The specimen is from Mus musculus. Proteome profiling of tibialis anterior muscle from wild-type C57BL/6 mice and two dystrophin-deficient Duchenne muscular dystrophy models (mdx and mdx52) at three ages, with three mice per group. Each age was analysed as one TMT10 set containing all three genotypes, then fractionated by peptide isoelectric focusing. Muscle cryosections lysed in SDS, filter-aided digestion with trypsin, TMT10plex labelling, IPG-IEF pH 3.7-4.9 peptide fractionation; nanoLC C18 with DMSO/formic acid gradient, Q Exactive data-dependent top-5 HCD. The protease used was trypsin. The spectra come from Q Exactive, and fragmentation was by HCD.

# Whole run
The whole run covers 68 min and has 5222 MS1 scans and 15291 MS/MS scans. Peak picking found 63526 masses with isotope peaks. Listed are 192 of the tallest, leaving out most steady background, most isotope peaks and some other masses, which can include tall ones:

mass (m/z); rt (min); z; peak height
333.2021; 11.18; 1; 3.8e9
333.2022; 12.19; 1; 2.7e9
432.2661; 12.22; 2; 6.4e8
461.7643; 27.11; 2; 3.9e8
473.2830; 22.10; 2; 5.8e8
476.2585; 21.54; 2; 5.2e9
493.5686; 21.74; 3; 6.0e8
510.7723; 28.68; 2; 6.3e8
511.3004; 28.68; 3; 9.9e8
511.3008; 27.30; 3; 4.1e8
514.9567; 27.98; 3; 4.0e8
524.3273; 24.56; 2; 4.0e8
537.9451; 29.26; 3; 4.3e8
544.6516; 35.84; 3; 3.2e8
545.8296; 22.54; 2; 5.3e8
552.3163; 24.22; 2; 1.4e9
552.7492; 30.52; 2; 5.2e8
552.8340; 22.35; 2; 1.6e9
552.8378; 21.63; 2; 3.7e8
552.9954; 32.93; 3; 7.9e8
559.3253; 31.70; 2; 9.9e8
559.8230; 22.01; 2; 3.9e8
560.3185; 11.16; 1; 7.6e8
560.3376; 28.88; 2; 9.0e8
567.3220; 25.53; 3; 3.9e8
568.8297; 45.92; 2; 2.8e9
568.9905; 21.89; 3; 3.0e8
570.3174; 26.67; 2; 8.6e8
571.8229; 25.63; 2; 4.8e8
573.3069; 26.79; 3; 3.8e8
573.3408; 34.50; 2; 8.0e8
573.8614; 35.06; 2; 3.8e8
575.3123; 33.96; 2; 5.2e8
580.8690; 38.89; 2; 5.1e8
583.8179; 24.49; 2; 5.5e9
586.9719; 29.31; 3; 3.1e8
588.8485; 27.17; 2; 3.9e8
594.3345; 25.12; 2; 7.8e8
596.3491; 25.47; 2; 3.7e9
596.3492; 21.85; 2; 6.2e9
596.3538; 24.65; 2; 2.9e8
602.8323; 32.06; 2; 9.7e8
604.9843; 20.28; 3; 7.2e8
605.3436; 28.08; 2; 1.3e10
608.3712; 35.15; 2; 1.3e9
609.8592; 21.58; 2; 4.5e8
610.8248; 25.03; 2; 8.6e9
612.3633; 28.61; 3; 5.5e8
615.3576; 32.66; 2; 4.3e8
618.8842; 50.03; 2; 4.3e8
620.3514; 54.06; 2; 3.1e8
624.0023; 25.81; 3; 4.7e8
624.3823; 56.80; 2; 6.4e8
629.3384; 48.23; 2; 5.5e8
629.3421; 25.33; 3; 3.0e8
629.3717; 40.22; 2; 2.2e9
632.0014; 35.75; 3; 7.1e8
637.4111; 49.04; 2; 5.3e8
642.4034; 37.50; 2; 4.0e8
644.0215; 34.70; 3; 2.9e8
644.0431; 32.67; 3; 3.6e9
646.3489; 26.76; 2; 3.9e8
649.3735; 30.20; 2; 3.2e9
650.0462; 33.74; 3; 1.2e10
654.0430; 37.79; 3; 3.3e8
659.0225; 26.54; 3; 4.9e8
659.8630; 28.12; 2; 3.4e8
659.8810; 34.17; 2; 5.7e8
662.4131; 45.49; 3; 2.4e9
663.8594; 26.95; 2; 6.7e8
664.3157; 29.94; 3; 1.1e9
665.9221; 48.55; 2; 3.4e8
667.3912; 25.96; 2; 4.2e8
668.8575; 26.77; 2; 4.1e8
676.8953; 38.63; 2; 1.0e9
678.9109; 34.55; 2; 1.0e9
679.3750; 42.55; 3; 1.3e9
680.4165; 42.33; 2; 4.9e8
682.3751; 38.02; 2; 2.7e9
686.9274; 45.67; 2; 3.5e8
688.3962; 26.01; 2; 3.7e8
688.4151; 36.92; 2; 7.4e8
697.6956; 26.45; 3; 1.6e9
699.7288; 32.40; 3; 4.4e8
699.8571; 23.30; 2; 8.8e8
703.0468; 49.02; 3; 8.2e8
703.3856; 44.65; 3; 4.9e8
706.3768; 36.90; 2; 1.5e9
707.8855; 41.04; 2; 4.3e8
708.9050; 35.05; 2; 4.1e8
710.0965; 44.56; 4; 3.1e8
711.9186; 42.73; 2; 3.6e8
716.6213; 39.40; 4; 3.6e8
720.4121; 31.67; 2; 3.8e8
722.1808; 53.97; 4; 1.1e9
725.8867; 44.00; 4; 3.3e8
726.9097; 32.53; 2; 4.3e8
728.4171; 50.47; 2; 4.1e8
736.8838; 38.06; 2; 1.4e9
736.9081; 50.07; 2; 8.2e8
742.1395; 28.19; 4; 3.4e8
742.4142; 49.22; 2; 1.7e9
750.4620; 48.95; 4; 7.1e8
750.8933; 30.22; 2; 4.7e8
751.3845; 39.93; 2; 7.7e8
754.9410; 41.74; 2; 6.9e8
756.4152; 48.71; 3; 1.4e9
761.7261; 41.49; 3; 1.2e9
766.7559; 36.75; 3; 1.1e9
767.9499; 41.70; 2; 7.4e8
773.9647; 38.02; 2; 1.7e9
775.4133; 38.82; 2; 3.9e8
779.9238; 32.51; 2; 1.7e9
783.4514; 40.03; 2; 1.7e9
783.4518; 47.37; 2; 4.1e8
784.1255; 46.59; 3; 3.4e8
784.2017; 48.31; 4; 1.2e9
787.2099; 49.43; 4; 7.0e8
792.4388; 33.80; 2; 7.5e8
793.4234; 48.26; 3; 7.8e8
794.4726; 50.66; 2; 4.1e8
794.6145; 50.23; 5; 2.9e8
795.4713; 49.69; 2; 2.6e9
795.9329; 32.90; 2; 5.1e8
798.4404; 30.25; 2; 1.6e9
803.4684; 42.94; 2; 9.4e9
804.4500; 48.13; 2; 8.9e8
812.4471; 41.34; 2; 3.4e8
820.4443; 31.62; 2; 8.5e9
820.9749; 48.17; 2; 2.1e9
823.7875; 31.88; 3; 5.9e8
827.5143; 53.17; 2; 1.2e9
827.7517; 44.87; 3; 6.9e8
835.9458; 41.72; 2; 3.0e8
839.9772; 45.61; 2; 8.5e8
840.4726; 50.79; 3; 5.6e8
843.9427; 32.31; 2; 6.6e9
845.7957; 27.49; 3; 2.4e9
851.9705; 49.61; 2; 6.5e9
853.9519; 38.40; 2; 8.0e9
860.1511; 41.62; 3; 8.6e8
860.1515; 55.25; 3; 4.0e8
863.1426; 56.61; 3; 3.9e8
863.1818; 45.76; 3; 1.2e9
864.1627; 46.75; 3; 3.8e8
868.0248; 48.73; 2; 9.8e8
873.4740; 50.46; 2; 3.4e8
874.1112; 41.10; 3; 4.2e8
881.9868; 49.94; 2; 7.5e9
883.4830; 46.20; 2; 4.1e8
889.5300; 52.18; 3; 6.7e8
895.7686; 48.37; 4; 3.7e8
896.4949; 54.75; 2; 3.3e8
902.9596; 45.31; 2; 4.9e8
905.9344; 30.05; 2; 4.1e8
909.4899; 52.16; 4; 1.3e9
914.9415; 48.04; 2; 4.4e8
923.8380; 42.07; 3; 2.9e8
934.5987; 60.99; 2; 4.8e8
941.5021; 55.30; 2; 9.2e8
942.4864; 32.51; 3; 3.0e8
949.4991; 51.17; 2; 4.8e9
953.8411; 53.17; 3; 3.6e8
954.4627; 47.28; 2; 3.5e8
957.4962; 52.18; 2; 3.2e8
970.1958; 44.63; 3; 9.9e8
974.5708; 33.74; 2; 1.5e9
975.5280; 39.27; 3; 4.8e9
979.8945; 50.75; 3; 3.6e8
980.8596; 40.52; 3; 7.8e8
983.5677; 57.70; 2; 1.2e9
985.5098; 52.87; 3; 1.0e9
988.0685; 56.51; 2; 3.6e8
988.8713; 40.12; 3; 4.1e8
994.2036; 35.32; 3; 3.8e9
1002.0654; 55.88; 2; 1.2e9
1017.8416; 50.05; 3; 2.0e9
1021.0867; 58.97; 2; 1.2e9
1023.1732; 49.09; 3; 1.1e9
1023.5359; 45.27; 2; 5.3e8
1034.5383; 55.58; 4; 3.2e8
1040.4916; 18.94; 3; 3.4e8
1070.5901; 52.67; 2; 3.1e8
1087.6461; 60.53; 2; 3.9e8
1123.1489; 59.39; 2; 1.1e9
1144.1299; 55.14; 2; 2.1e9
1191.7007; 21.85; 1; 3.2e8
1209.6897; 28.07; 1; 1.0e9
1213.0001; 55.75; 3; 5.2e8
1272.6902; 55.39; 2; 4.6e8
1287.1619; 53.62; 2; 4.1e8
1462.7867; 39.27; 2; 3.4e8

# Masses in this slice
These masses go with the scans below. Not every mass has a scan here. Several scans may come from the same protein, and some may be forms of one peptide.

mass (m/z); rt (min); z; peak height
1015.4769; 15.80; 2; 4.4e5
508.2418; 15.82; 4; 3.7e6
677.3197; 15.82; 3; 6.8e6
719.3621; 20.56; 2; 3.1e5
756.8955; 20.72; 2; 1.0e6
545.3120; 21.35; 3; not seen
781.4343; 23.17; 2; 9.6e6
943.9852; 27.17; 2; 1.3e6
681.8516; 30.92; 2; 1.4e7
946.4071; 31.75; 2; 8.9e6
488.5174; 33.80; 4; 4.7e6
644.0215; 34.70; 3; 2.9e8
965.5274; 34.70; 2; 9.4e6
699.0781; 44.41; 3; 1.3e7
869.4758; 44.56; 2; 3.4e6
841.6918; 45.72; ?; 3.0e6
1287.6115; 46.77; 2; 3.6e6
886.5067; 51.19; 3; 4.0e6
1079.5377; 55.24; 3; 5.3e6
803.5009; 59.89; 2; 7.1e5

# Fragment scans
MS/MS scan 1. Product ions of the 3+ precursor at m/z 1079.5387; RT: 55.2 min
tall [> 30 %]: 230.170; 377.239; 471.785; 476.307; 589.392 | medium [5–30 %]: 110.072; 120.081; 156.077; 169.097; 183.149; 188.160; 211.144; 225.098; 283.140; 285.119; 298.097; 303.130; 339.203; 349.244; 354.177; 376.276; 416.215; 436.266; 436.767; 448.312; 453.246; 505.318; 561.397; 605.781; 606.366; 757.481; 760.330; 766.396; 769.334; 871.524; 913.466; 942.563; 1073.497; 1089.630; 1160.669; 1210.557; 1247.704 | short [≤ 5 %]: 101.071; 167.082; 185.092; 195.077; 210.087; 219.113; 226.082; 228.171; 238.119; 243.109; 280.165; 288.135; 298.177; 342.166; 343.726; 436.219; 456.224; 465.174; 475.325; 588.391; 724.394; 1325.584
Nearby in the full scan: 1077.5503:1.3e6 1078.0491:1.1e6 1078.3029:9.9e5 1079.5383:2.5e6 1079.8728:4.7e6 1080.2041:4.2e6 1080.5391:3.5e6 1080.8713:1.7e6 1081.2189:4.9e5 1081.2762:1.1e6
Possible sequences:
#1 [TMT6plex]-FVLPANAFASPLQNPDN[Deamidated]HC[Carbamidomethyl]FC[Carbamidomethyl]TEK[TMT6plex]: secure
Protein: Platelet glycoprotein 4 (Cd36, Q08857)
Peak identities: 376.28 is y1 | 505.32 is y2 | 606.37 is y3 | 766.40 is y4 | 913.47 is y5 | 1073.50 is y6 | 1210.56 is y7 | 605.78 is y7^2 | 1325.58 is y8 | 769.33 is y10^2 | 377.24 is b1 | 476.31 is b2 | 589.39 is b3 | 757.48 is b5 | 871.52 is b6 | 942.56 is b7 | 1089.63 is b8 | 1160.67 is b9 | 1247.70 is b10 | 760.33 is y10-H2O^2 | 349.24 is a1 | 448.31 is a2 | 561.40 is a3 | 167.08 is internal SP-H2O | 169.10 is internal PA | 183.15 is internal LP-CO | 185.09 is internal SP | 211.14 is internal LP | 219.11 is internal AF | 243.11 is internal QN | 280.17 is internal SPL-H2O | 283.14 is internal PAN | 298.10 is internal HC[Carbamidomethyl] | 298.18 is internal SPL | 339.20 is internal PLQ | 354.18 is internal PANA | 453.25 is internal PLQN | 465.17 is internal PDN[Deamidated]H | 101.07 is Q immonium | 110.07 is H immonium | 120.08 is F immonium | 230.17 is tag ion

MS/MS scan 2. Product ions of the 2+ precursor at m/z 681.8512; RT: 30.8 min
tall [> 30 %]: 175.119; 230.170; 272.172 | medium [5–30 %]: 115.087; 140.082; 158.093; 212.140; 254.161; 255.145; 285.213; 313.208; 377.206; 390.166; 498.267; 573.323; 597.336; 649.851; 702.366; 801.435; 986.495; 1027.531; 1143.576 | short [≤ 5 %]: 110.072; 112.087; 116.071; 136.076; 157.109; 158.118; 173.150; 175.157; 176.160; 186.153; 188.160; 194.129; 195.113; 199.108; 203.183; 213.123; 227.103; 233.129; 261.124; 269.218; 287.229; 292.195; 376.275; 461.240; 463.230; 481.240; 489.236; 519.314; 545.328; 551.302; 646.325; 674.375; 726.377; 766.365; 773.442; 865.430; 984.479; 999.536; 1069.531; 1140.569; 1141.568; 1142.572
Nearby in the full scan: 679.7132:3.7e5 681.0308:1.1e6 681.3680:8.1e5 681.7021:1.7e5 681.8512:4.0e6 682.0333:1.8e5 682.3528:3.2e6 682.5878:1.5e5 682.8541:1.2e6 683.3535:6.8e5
Possible sequences:
#1 [TMT6plex]-M[Oxidation]PYEVPEPR: secure
Protein: Titin (Ttn, A2ASS6)
Peak identities: 175.12 is y1 | 272.17 is y2 | 498.27 is y4 | 597.34 is y5 | 726.38 is y6 | 986.50 is y8 | 377.21 is b1 | 766.37 is b4 | 865.43 is b5 | 157.11 is y1-H2O | 158.09 is y1-NH3 | 254.16 is y2-H2O | 255.15 is y2-NH3 | 481.24 is y4-NH3 | 573.32 is b3-CH4SO | 702.37 is b4-CH4SO | 801.44 is b5-CH4SO | 1027.53 is b7-CH4SO | 649.85 is parent-CH4SO^2 | 199.11 is internal PE-CO | 227.10 is internal PE | 233.13 is internal PY-CO | 261.12 is internal PY | 390.17 is internal PYE | 489.24 is internal PYEV | 112.09 is R-NH3 immonium | 136.08 is Y immonium | 230.17 is tag ion

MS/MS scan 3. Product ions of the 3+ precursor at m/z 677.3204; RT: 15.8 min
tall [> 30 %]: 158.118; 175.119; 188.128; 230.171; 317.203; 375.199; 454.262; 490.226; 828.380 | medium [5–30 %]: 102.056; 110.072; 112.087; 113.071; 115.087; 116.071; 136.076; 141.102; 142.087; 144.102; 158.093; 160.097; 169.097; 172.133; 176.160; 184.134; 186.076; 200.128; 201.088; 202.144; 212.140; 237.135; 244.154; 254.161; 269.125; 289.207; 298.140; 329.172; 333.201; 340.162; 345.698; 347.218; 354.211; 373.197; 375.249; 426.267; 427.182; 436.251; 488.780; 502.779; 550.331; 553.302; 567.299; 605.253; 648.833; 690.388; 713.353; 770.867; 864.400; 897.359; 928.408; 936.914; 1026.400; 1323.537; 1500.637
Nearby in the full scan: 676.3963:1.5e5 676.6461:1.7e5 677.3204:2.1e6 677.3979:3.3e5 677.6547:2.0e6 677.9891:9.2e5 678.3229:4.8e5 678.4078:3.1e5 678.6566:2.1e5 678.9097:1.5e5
Possible sequences:
#1 [TMT6plex]-SHPRPAEEYEDDAER: secure
Protein: Titin (Ttn, A2ASS6)
Peak identities: 175.12 is y1 | 375.20 is y3 | 490.23 is y4 | 605.25 is y5 | 897.36 is y7 | 1026.40 is y8 | 1323.54 is y11 | 317.20 is b1 | 454.26 is b2 | 354.21 is b4^2 | 502.78 is b7^2 | 567.30 is b8^2 | 648.83 is b9^2 | 713.35 is b10^2 | 770.87 is b11^2 | 828.38 is b12^2 | 158.09 is y1-NH3 | 436.25 is b2-H2O | 690.39 is b4-NH3 | 345.70 is b4-NH3^2 | 289.21 is a1 | 426.27 is a2 | 141.10 is internal PA-CO | 169.10 is internal PA | 201.09 is internal AE | 254.16 is internal PR | 298.14 is internal PAE | 427.18 is internal PAEE | 102.06 is E immonium | 110.07 is H immonium | 112.09 is R-NH3 immonium | 136.08 is Y immonium | 230.17 is tag ion

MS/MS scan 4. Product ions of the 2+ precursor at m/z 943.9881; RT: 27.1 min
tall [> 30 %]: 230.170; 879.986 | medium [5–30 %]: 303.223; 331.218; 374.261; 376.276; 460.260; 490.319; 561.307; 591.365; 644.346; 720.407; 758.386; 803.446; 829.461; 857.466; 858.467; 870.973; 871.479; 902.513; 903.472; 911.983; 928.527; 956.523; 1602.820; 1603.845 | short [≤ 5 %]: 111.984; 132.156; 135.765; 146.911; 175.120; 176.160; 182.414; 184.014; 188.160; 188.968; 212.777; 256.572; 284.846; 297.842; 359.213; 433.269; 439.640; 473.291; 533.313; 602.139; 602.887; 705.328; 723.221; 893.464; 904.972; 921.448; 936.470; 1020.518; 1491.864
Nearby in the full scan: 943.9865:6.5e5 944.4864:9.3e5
Possible sequences:
#1 [TMT6plex]-TETM[Oxidation]NVVM[Oxidation]ETNK[TMT6plex]: secure
Protein: Nucleoprotein TPR (Tpr, F6ZDS4)
Peak identities: 376.28 is y1 | 490.32 is y2 | 591.37 is y3 | 720.41 is y4 | 331.22 is b1 | 460.26 is b2 | 561.31 is b3 | 921.45 is b6 | 1020.52 is b7 | 473.29 is y2-NH3 | 803.45 is y5-CH4SO | 902.51 is y6-CH4SO | 644.35 is b4-CH4SO | 758.39 is b5-CH4SO | 956.52 is b7-CH4SO | 303.22 is a1 | 533.31 is a3 | 893.46 is a6 | 911.98 is parent-CH4SO^2 | 230.17 is tag ion

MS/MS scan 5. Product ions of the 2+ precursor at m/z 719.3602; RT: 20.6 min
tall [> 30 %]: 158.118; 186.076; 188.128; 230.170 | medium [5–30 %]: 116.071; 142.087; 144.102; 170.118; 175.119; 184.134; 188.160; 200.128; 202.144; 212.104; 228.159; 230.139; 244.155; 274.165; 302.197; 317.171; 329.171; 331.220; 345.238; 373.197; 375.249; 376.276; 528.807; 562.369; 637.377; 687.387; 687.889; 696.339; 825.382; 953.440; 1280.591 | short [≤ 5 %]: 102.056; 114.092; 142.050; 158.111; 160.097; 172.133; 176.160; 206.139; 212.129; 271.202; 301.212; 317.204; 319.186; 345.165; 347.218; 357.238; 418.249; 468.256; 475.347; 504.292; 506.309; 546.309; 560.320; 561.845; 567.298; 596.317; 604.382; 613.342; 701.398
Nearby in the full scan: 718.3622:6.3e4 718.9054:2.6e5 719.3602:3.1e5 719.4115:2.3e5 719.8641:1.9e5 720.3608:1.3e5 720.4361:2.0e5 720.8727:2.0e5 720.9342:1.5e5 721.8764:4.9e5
Possible sequences:
#1 [TMT6plex]-SSYEEQPNVR: probable
Protein: Transmembrane protein 231 (Tmem231, Q3U284)
Peak identities: 175.12 is y1 | 613.34 is y5 | 317.20 is b1 | 567.30 is b3 | 696.34 is b4 | 825.38 is b5 | 953.44 is b6 | 468.26 is y4-NH3 | 596.32 is y5-NH3 | 102.06 is E immonium | 230.17 is tag ion

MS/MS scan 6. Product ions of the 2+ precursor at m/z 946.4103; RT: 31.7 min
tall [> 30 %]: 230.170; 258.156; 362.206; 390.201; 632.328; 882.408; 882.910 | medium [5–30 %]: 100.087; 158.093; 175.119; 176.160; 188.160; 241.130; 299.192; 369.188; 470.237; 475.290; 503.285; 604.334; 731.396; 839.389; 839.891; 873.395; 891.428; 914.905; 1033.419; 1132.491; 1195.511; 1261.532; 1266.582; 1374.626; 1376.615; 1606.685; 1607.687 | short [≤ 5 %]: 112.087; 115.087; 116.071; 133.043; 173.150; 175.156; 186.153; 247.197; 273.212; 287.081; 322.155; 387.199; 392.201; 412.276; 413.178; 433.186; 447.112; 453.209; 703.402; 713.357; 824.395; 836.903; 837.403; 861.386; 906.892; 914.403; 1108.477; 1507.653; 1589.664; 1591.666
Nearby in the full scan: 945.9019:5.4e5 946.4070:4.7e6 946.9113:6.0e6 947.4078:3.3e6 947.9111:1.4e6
Possible sequences:
#1 [TMT6plex]-C[Carbamidomethyl]IEVC[Carbamidomethyl]C[Carbamidomethyl]GSVM[Oxidation]EM[Oxidation]R: secure
Protein: Sodium/potassium-transporting ATPase subunit alpha-1 (Atp1a1, Q8VDN2)
Peak identities: 175.12 is y1 | 322.16 is y2 | 390.20 is b1 | 503.29 is b2 | 632.33 is b3 | 731.40 is b4 | 891.43 is b5 | 1108.48 is b7 | 1195.51 is b8 | 158.09 is y1-NH3 | 258.16 is y2-CH4SO | 387.20 is y3-CH4SO | 433.19 is y3-H2O | 362.21 is a1 | 475.29 is a2 | 604.33 is a3 | 703.40 is a4 | 914.40 is parent-CH4SO^2 | 112.09 is R-NH3 immonium | 133.04 is C(cam) immonium | 230.17 is tag ion | 914.91 is parent-CH4SO^2 isotope

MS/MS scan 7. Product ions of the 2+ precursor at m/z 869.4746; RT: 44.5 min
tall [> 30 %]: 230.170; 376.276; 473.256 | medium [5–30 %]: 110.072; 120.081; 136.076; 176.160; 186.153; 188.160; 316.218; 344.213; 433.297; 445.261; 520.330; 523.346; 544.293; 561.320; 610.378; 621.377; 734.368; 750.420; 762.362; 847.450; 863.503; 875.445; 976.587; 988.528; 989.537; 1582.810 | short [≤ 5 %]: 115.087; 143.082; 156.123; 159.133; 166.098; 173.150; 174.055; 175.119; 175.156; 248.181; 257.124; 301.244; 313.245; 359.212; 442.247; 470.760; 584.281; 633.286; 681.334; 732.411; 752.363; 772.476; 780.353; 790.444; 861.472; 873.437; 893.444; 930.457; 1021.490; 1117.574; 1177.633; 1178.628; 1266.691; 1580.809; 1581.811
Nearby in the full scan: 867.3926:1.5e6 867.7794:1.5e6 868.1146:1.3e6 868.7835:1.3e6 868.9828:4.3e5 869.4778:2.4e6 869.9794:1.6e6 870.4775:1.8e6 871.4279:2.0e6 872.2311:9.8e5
Possible sequences:
#1 [TMT6plex]-NEAW[Dioxidation]ILETSGK[TMT6plex]: probable
Protein: Secernin-3 (Scrn3, Q3TMH2)
Peak identities: 376.28 is y1 | 433.30 is y2 | 520.33 is y3 | 621.38 is y4 | 750.42 is y5 | 863.50 is y6 | 976.59 is y7 | 344.21 is b1 | 473.26 is b2 | 544.29 is b3 | 762.36 is b4 | 875.45 is b5 | 988.53 is b6 | 1117.57 is b7 | 732.41 is y5-H2O | 1177.63 is y8-NH3 | 316.22 is a1 | 445.26 is a2 | 734.37 is a4 | 847.45 is a5 | 230.17 is tag ion | 1178.63 is y8-NH3 isotope

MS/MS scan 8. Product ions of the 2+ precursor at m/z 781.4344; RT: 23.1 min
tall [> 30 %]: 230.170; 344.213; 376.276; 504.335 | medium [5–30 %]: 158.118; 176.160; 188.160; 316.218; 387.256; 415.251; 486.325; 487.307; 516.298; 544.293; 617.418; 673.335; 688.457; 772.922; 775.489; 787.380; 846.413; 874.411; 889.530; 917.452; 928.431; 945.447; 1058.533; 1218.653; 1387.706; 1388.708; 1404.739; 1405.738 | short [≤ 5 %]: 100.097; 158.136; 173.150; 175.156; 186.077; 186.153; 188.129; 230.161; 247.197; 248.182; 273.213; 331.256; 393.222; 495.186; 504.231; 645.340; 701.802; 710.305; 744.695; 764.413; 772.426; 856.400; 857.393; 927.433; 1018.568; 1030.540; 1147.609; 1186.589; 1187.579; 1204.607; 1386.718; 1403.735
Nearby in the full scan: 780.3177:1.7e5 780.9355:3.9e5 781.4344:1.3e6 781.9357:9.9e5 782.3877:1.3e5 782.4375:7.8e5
Possible sequences:
#1 [TMT6plex]-NAEENSAIQK[TMT6plex]: secure
Protein: Mannose-binding protein C (Mbl2, P41317)
Peak identities: 376.28 is y1 | 504.34 is y2 | 617.42 is y3 | 688.46 is y4 | 775.49 is y5 | 889.53 is y6 | 1018.57 is y7 | 1147.61 is y8 | 1218.65 is y9 | 344.21 is b1 | 415.25 is b2 | 544.29 is b3 | 673.34 is b4 | 787.38 is b5 | 874.41 is b6 | 945.45 is b7 | 1058.53 is b8 | 1186.59 is b9 | 486.33 is y2-H2O | 487.31 is y2-NH3 | 856.40 is b6-H2O | 927.43 is b7-H2O | 316.22 is a1 | 387.26 is a2 | 516.30 is a3 | 645.34 is a4 | 846.41 is a6 | 917.45 is a7 | 1030.54 is a8 | 772.43 is parent-H2O^2 | 772.92 is parent-NH3^2 | 230.17 is tag ion

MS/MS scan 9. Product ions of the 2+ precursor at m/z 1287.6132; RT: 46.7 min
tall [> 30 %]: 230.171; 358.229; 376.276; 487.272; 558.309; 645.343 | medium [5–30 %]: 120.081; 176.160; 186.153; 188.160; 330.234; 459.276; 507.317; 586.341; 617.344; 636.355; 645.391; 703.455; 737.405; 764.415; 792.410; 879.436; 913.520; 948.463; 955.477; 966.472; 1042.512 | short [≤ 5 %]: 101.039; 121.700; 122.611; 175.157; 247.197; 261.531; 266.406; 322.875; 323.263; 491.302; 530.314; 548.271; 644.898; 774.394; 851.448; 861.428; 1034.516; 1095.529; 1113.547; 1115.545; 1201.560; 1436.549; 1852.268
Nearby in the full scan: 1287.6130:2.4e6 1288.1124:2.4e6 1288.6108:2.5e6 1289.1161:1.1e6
Possible sequences:
#1 [TMT6plex]-QEASFSSFSSSSASSMTEMK[TMT6plex]: secure
Protein: Titin (Ttn, A2ASS6)
Peak identities: 376.28 is y1 | 507.32 is y2 | 636.36 is y3 | 737.41 is y4 | 955.48 is y6 | 1042.51 is y7 | 358.23 is b1 | 487.27 is b2 | 558.31 is b3 | 645.34 is b4 | 792.41 is b5 | 879.44 is b6 | 966.47 is b7 | 1113.55 is b8 | 774.39 is b5-H2O | 861.43 is b6-H2O | 948.46 is b7-H2O | 1095.53 is b8-H2O | 330.23 is a1 | 459.28 is a2 | 530.31 is a3 | 617.34 is a4 | 764.42 is a5 | 851.45 is a6 | 120.08 is F immonium | 230.17 is tag ion

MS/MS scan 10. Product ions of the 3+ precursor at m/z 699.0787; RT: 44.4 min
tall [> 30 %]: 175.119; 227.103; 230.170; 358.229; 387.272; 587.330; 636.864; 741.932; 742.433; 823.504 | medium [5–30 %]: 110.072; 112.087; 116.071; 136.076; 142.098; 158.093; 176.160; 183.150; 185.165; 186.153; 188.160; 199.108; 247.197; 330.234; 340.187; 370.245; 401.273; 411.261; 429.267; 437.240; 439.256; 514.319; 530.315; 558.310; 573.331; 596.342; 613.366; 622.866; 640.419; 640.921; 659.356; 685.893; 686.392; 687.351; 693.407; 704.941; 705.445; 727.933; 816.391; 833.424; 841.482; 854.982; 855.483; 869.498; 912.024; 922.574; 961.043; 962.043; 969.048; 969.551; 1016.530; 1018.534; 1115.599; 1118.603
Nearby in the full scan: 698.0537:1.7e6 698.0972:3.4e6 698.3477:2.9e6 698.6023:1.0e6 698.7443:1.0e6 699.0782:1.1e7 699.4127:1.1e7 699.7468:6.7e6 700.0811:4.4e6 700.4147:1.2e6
Possible sequences:
#1 [TMT6plex]-QAEEEK[TMT6plex]VPLPELVR: secure
Protein: Ubiquitin carboxyl-terminal hydrolase 5 (Usp5, P56399)
Peak identities: 175.12 is y1 | 387.27 is y3 | 613.37 is y5 | 823.50 is y7 | 922.57 is y8 | 640.42 is y9^2 | 704.94 is y10^2 | 869.50 is y13^2 | 358.23 is b1 | 429.27 is b2 | 558.31 is b3 | 687.35 is b4 | 816.39 is b5 | 587.33 is b6^2 | 636.86 is b7^2 | 741.93 is b9^2 | 854.98 is b11^2 | 158.09 is y1-NH3 | 370.25 is y3-NH3 | 596.34 is y5-NH3 | 330.23 is a1 | 401.27 is a2 | 530.32 is a3 | 659.36 is a4 | 693.41 is parent-NH3^3 | 199.11 is internal PE-CO | 227.10 is internal PE | 340.19 is internal LPE | 437.24 is internal PLPE | 439.26 is internal PELV | 112.09 is R-NH3 immonium | 230.17 is tag ion | 640.92 is y9^2 isotope | 705.45 is y10^2 isotope | 742.43 is b9^2 isotope | 855.48 is b11^2 isotope

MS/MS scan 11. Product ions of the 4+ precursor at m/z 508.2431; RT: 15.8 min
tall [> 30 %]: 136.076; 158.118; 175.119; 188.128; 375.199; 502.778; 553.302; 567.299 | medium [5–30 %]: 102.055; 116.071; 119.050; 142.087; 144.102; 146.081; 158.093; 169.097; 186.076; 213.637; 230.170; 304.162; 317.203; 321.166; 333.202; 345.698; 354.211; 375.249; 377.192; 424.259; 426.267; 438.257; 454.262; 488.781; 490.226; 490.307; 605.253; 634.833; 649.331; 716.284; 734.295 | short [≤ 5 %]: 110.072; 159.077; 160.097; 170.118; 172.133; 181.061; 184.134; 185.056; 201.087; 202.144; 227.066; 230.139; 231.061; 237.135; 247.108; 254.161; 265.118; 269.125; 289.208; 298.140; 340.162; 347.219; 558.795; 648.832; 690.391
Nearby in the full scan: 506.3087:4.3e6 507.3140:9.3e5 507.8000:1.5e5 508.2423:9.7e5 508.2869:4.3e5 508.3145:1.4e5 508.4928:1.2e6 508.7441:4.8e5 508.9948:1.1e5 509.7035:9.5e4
The same neutral mass as scan 3, in a different charge state and at about the same time. Shared peaks include that scan's b4^2, b7^2, b8^2, b9^2, y1, y3, y4 and y5.
Possible sequences:
#1 [TMT6plex]-SHPRPAEEYEDDAER: secure
Protein: Titin (Ttn, A2ASS6)
Peak identities: 175.12 is y1 | 304.16 is y2 | 375.20 is y3 | 490.23 is y4 | 605.25 is y5 | 734.30 is y6 | 317.20 is b1 | 454.26 is b2 | 354.21 is b4^2 | 438.26 is b6^2 | 502.78 is b7^2 | 567.30 is b8^2 | 648.83 is b9^2 | 158.09 is y1-NH3 | 716.28 is y6-H2O | 690.39 is b4-NH3 | 345.70 is b4-NH3^2 | 289.21 is a1 | 426.27 is a2 | 169.10 is internal PA | 201.09 is internal AE | 231.06 is internal DD | 254.16 is internal PR | 298.14 is internal PAE | 102.06 is E immonium | 110.07 is H immonium | 136.08 is Y immonium | 230.17 is tag ion | 649.33 is b9^2 isotope

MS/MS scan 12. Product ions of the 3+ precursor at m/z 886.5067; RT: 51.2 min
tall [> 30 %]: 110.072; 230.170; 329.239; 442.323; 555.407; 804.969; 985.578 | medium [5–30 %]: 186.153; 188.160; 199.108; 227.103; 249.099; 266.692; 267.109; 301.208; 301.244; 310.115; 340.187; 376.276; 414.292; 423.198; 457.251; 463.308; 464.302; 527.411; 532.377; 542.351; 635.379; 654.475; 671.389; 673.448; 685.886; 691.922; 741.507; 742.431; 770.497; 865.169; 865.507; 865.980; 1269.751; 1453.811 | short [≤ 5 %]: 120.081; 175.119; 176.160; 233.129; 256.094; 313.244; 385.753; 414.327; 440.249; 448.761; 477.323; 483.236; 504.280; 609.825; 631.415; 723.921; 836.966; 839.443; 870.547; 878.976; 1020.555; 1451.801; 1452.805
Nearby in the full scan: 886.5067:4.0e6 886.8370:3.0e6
Possible sequences:
#1 [TMT6plex]-VLIVSEDPELPYM[Oxidation]RPPLSK[TMT6plex]: secure
Protein: Apoptosis-inducing factor 1, mitochondrial (Aifm1, Q9Z0X1)
Peak identities: 376.28 is y1 | 463.31 is y2 | 673.45 is y4 | 770.50 is y5 | 385.75 is y5^2 | 723.92 is y10^2 | 836.97 is y12^2 | 329.24 is b1 | 442.32 is b2 | 555.41 is b3 | 654.48 is b4 | 741.51 is b5 | 870.55 is b6 | 985.58 is b7 | 1269.75 is y9-CH4SO | 691.92 is y10-CH4SO^2 | 804.97 is y12-CH4SO^2 | 301.24 is a1 | 414.33 is a2 | 527.41 is a3 | 865.17 is parent-CH4SO^3 | 340.19 is internal PEL | 464.30 is internal RPPL | 230.17 is tag ion | 865.51 is parent-CH4SO^3 isotope

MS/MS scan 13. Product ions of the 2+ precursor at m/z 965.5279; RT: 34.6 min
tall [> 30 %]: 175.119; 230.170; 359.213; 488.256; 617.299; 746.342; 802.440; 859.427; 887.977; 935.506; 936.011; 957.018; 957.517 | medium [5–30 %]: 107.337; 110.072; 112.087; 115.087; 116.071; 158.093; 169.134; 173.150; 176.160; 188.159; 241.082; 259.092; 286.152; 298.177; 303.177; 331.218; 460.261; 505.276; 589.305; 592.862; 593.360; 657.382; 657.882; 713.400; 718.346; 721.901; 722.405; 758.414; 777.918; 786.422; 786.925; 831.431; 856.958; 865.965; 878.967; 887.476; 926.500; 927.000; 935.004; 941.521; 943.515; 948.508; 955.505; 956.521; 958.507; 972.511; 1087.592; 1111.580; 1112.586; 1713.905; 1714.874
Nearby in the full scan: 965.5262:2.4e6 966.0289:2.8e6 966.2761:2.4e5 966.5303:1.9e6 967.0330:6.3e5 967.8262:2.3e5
Possible sequences:
#1 [TMT6plex]-EEEELLRPVTTTQR: secure
Protein: Titin (Ttn, A2ASS6)
Peak identities: 175.12 is y1 | 303.18 is y2 | 505.28 is y4 | 802.44 is y7 | 592.86 is y10^2 | 657.38 is y11^2 | 721.90 is y12^2 | 786.42 is y13^2 | 359.21 is b1 | 488.26 is b2 | 617.30 is b3 | 746.34 is b4 | 859.43 is b5 | 972.51 is b6 | 713.40 is b10^2 | 158.09 is y1-NH3 | 286.15 is y2-NH3 | 941.52 is y8-NH3 | 777.92 is y13-NH3^2 | 1111.58 is b7-NH3 | 331.22 is a1 | 460.26 is a2 | 589.31 is a3 | 718.35 is a4 | 831.43 is a5 | 956.52 is parent-H2O^2 | 957.02 is parent-NH3^2 | 241.08 is internal EE-H2O | 259.09 is internal EE | 298.18 is internal PVT | 112.09 is R-NH3 immonium | 230.17 is tag ion | 786.93 is y13^2 isotope | 957.52 is parent-NH3^2 isotope | 1112.59 is b7-NH3 isotope

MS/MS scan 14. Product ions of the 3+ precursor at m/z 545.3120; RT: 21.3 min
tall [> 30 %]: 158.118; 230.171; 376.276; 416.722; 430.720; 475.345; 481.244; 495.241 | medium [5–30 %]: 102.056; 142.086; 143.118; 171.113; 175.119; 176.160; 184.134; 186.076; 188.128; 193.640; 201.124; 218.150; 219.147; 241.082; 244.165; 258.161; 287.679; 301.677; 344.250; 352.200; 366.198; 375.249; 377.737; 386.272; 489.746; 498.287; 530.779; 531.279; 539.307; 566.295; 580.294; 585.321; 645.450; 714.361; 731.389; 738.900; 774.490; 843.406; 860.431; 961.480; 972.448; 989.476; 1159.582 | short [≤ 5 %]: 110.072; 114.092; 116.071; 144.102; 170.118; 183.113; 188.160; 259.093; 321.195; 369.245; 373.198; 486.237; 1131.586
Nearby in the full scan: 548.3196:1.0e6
Possible sequences:
#1 [TMT6plex]-RESEEEVAVK[TMT6plex]: secure
Protein: Histidine rich calcium binding protein (Hrc, G5E8J6)
Peak identities: 376.28 is y1 | 475.35 is y2 | 645.45 is y4 | 774.49 is y5 | 386.27 is b1 | 193.64 is b1^2 | 258.16 is b2^2 | 301.68 is b3^2 | 731.39 is b4 | 366.20 is b4^2 | 860.43 is b5 | 430.72 is b5^2 | 989.48 is b6 | 495.24 is b6^2 | 1159.58 is b8 | 580.29 is b8^2 | 498.29 is b2-NH3 | 585.32 is b3-NH3 | 714.36 is b4-NH3 | 843.41 is b5-NH3 | 972.45 is b6-NH3 | 486.24 is b6-H2O^2 | 961.48 is a6 | 1131.59 is a8 | 539.31 is parent-H2O^3 | 143.12 is internal VA-CO | 171.11 is internal VA | 241.08 is internal EE-H2O | 259.09 is internal EE | 102.06 is E immonium | 230.17 is tag ion

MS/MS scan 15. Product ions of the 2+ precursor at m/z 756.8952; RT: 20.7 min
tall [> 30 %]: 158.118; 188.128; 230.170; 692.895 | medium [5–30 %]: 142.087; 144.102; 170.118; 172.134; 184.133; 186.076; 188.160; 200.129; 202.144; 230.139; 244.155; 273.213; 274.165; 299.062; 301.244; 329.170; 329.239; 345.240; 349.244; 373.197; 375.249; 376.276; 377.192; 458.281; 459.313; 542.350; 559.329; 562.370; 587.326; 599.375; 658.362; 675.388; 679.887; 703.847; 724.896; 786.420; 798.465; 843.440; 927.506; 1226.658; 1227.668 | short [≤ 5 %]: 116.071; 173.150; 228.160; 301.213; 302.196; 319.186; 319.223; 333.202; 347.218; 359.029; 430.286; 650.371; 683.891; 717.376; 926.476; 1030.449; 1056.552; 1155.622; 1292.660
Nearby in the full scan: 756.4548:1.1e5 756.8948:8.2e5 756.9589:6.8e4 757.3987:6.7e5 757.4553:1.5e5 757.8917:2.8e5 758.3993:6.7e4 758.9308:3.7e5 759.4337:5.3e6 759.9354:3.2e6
Possible sequences:
#1 [TMT6plex]-VEEAQGM[Oxidation]M[Oxidation]K[TMT6plex]: secure
Protein: Luc7-like protein 3 (Luc7l3, Q5SUF2)
Peak identities: 376.28 is y1 | 329.24 is b1 | 458.28 is b2 | 587.33 is b3 | 658.36 is b4 | 786.42 is b5 | 843.44 is b6 | 459.31 is y2-CH4SO | 926.48 is b7-CH4SO | 301.24 is a1 | 430.29 is a2 | 559.33 is a3 | 724.90 is parent-CH4SO^2 | 230.17 is tag ion

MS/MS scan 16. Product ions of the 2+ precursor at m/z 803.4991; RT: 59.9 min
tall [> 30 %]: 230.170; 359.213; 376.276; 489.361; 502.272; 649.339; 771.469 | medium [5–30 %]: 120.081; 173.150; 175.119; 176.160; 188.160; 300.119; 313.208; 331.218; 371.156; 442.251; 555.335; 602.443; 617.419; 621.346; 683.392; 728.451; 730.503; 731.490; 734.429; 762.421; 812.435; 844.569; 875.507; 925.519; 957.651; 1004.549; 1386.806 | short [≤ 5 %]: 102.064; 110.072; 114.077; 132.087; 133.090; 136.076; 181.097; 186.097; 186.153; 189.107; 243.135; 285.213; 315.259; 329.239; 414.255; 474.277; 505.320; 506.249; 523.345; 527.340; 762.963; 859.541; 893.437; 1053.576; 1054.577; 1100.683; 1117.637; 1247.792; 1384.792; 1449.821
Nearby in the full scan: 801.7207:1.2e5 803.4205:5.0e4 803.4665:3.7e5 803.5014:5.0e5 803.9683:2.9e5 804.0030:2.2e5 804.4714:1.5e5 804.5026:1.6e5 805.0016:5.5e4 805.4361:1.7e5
Possible sequences:
#1 [TMT6plex]-EE[Methyl]FILEILK[TMT6plex]: probable
Protein: Titin (Ttn, A2ASS6)
Peak identities: 376.28 is y1 | 489.36 is y2 | 602.44 is y3 | 731.49 is y4 | 844.57 is y5 | 957.65 is y6 | 1247.79 is y8 | 359.21 is b1 | 502.27 is b2 | 649.34 is b3 | 762.42 is b4 | 875.51 is b5 | 1004.55 is b6 | 1117.64 is b7 | 331.22 is a1 | 474.28 is a2 | 621.35 is a3 | 734.43 is a4 | 243.14 is internal LE | 120.08 is F immonium | 230.17 is tag ion

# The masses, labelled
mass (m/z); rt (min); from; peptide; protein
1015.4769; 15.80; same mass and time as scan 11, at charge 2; [TMT6plex]-SHPRPAEEYEDDAER; Ttn
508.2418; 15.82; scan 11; [TMT6plex]-SHPRPAEEYEDDAER; Ttn
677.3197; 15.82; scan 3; [TMT6plex]-SHPRPAEEYEDDAER; Ttn
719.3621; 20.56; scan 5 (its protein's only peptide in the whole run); [TMT6plex]-SSYEEQPNVR; Tmem231 (rests on one peptide)
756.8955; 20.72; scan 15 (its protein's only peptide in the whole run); [TMT6plex]-VEEAQGM[Oxidation]M[Oxidation]K[TMT6plex]; Luc7l3 (rests on one peptide)
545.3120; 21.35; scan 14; [TMT6plex]-RESEEEVAVK[TMT6plex]; Hrc
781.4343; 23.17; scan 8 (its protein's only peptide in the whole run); [TMT6plex]-NAEENSAIQK[TMT6plex]; Mbl2 (rests on one peptide)
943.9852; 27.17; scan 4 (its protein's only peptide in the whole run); [TMT6plex]-TETM[Oxidation]NVVM[Oxidation]ETNK[TMT6plex]; Tpr (rests on one peptide)
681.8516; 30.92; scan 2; [TMT6plex]-M[Oxidation]PYEVPEPR; Ttn
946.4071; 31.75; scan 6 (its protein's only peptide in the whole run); [TMT6plex]-C[Carbamidomethyl]IEVC[Carbamidomethyl]C[Carbamidomethyl]GSVM[Oxidation]EM[Oxidation]R; Atp1a1 (rests on one peptide)
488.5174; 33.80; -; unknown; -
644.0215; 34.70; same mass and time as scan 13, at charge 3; [TMT6plex]-EEEELLRPVTTTQR; Ttn
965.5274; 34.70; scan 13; [TMT6plex]-EEEELLRPVTTTQR; Ttn
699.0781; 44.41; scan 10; [TMT6plex]-QAEEEK[TMT6plex]VPLPELVR; Usp5
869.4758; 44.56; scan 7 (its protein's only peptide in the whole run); [TMT6plex]-NEAW[Dioxidation]ILETSGK[TMT6plex]; Scrn3 (rests on one peptide)
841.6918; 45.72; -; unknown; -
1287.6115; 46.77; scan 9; [TMT6plex]-QEASFSSFSSSSASSMTEMK[TMT6plex]; Ttn
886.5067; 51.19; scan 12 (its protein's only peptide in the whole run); [TMT6plex]-VLIVSEDPELPYM[Oxidation]RPPLSK[TMT6plex]; Aifm1 (rests on one peptide)
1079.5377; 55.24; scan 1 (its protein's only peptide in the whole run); [TMT6plex]-FVLPANAFASPLQNPDN[Deamidated]HC[Carbamidomethyl]FC[Carbamidomethyl]TEK[TMT6plex]; Cd36 (rests on one peptide)
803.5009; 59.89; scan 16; [TMT6plex]-EE[Methyl]FILEILK[TMT6plex]; Ttn

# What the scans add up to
- Scans 2, 3, 9, 11, 13 and 16: 5 peptides of Titin (Ttn, A2ASS6). These scans cover residues 33758-33766, 33990-34003, 34081-34095, 34694-34702 and 35049-35068 of its 35213 residues.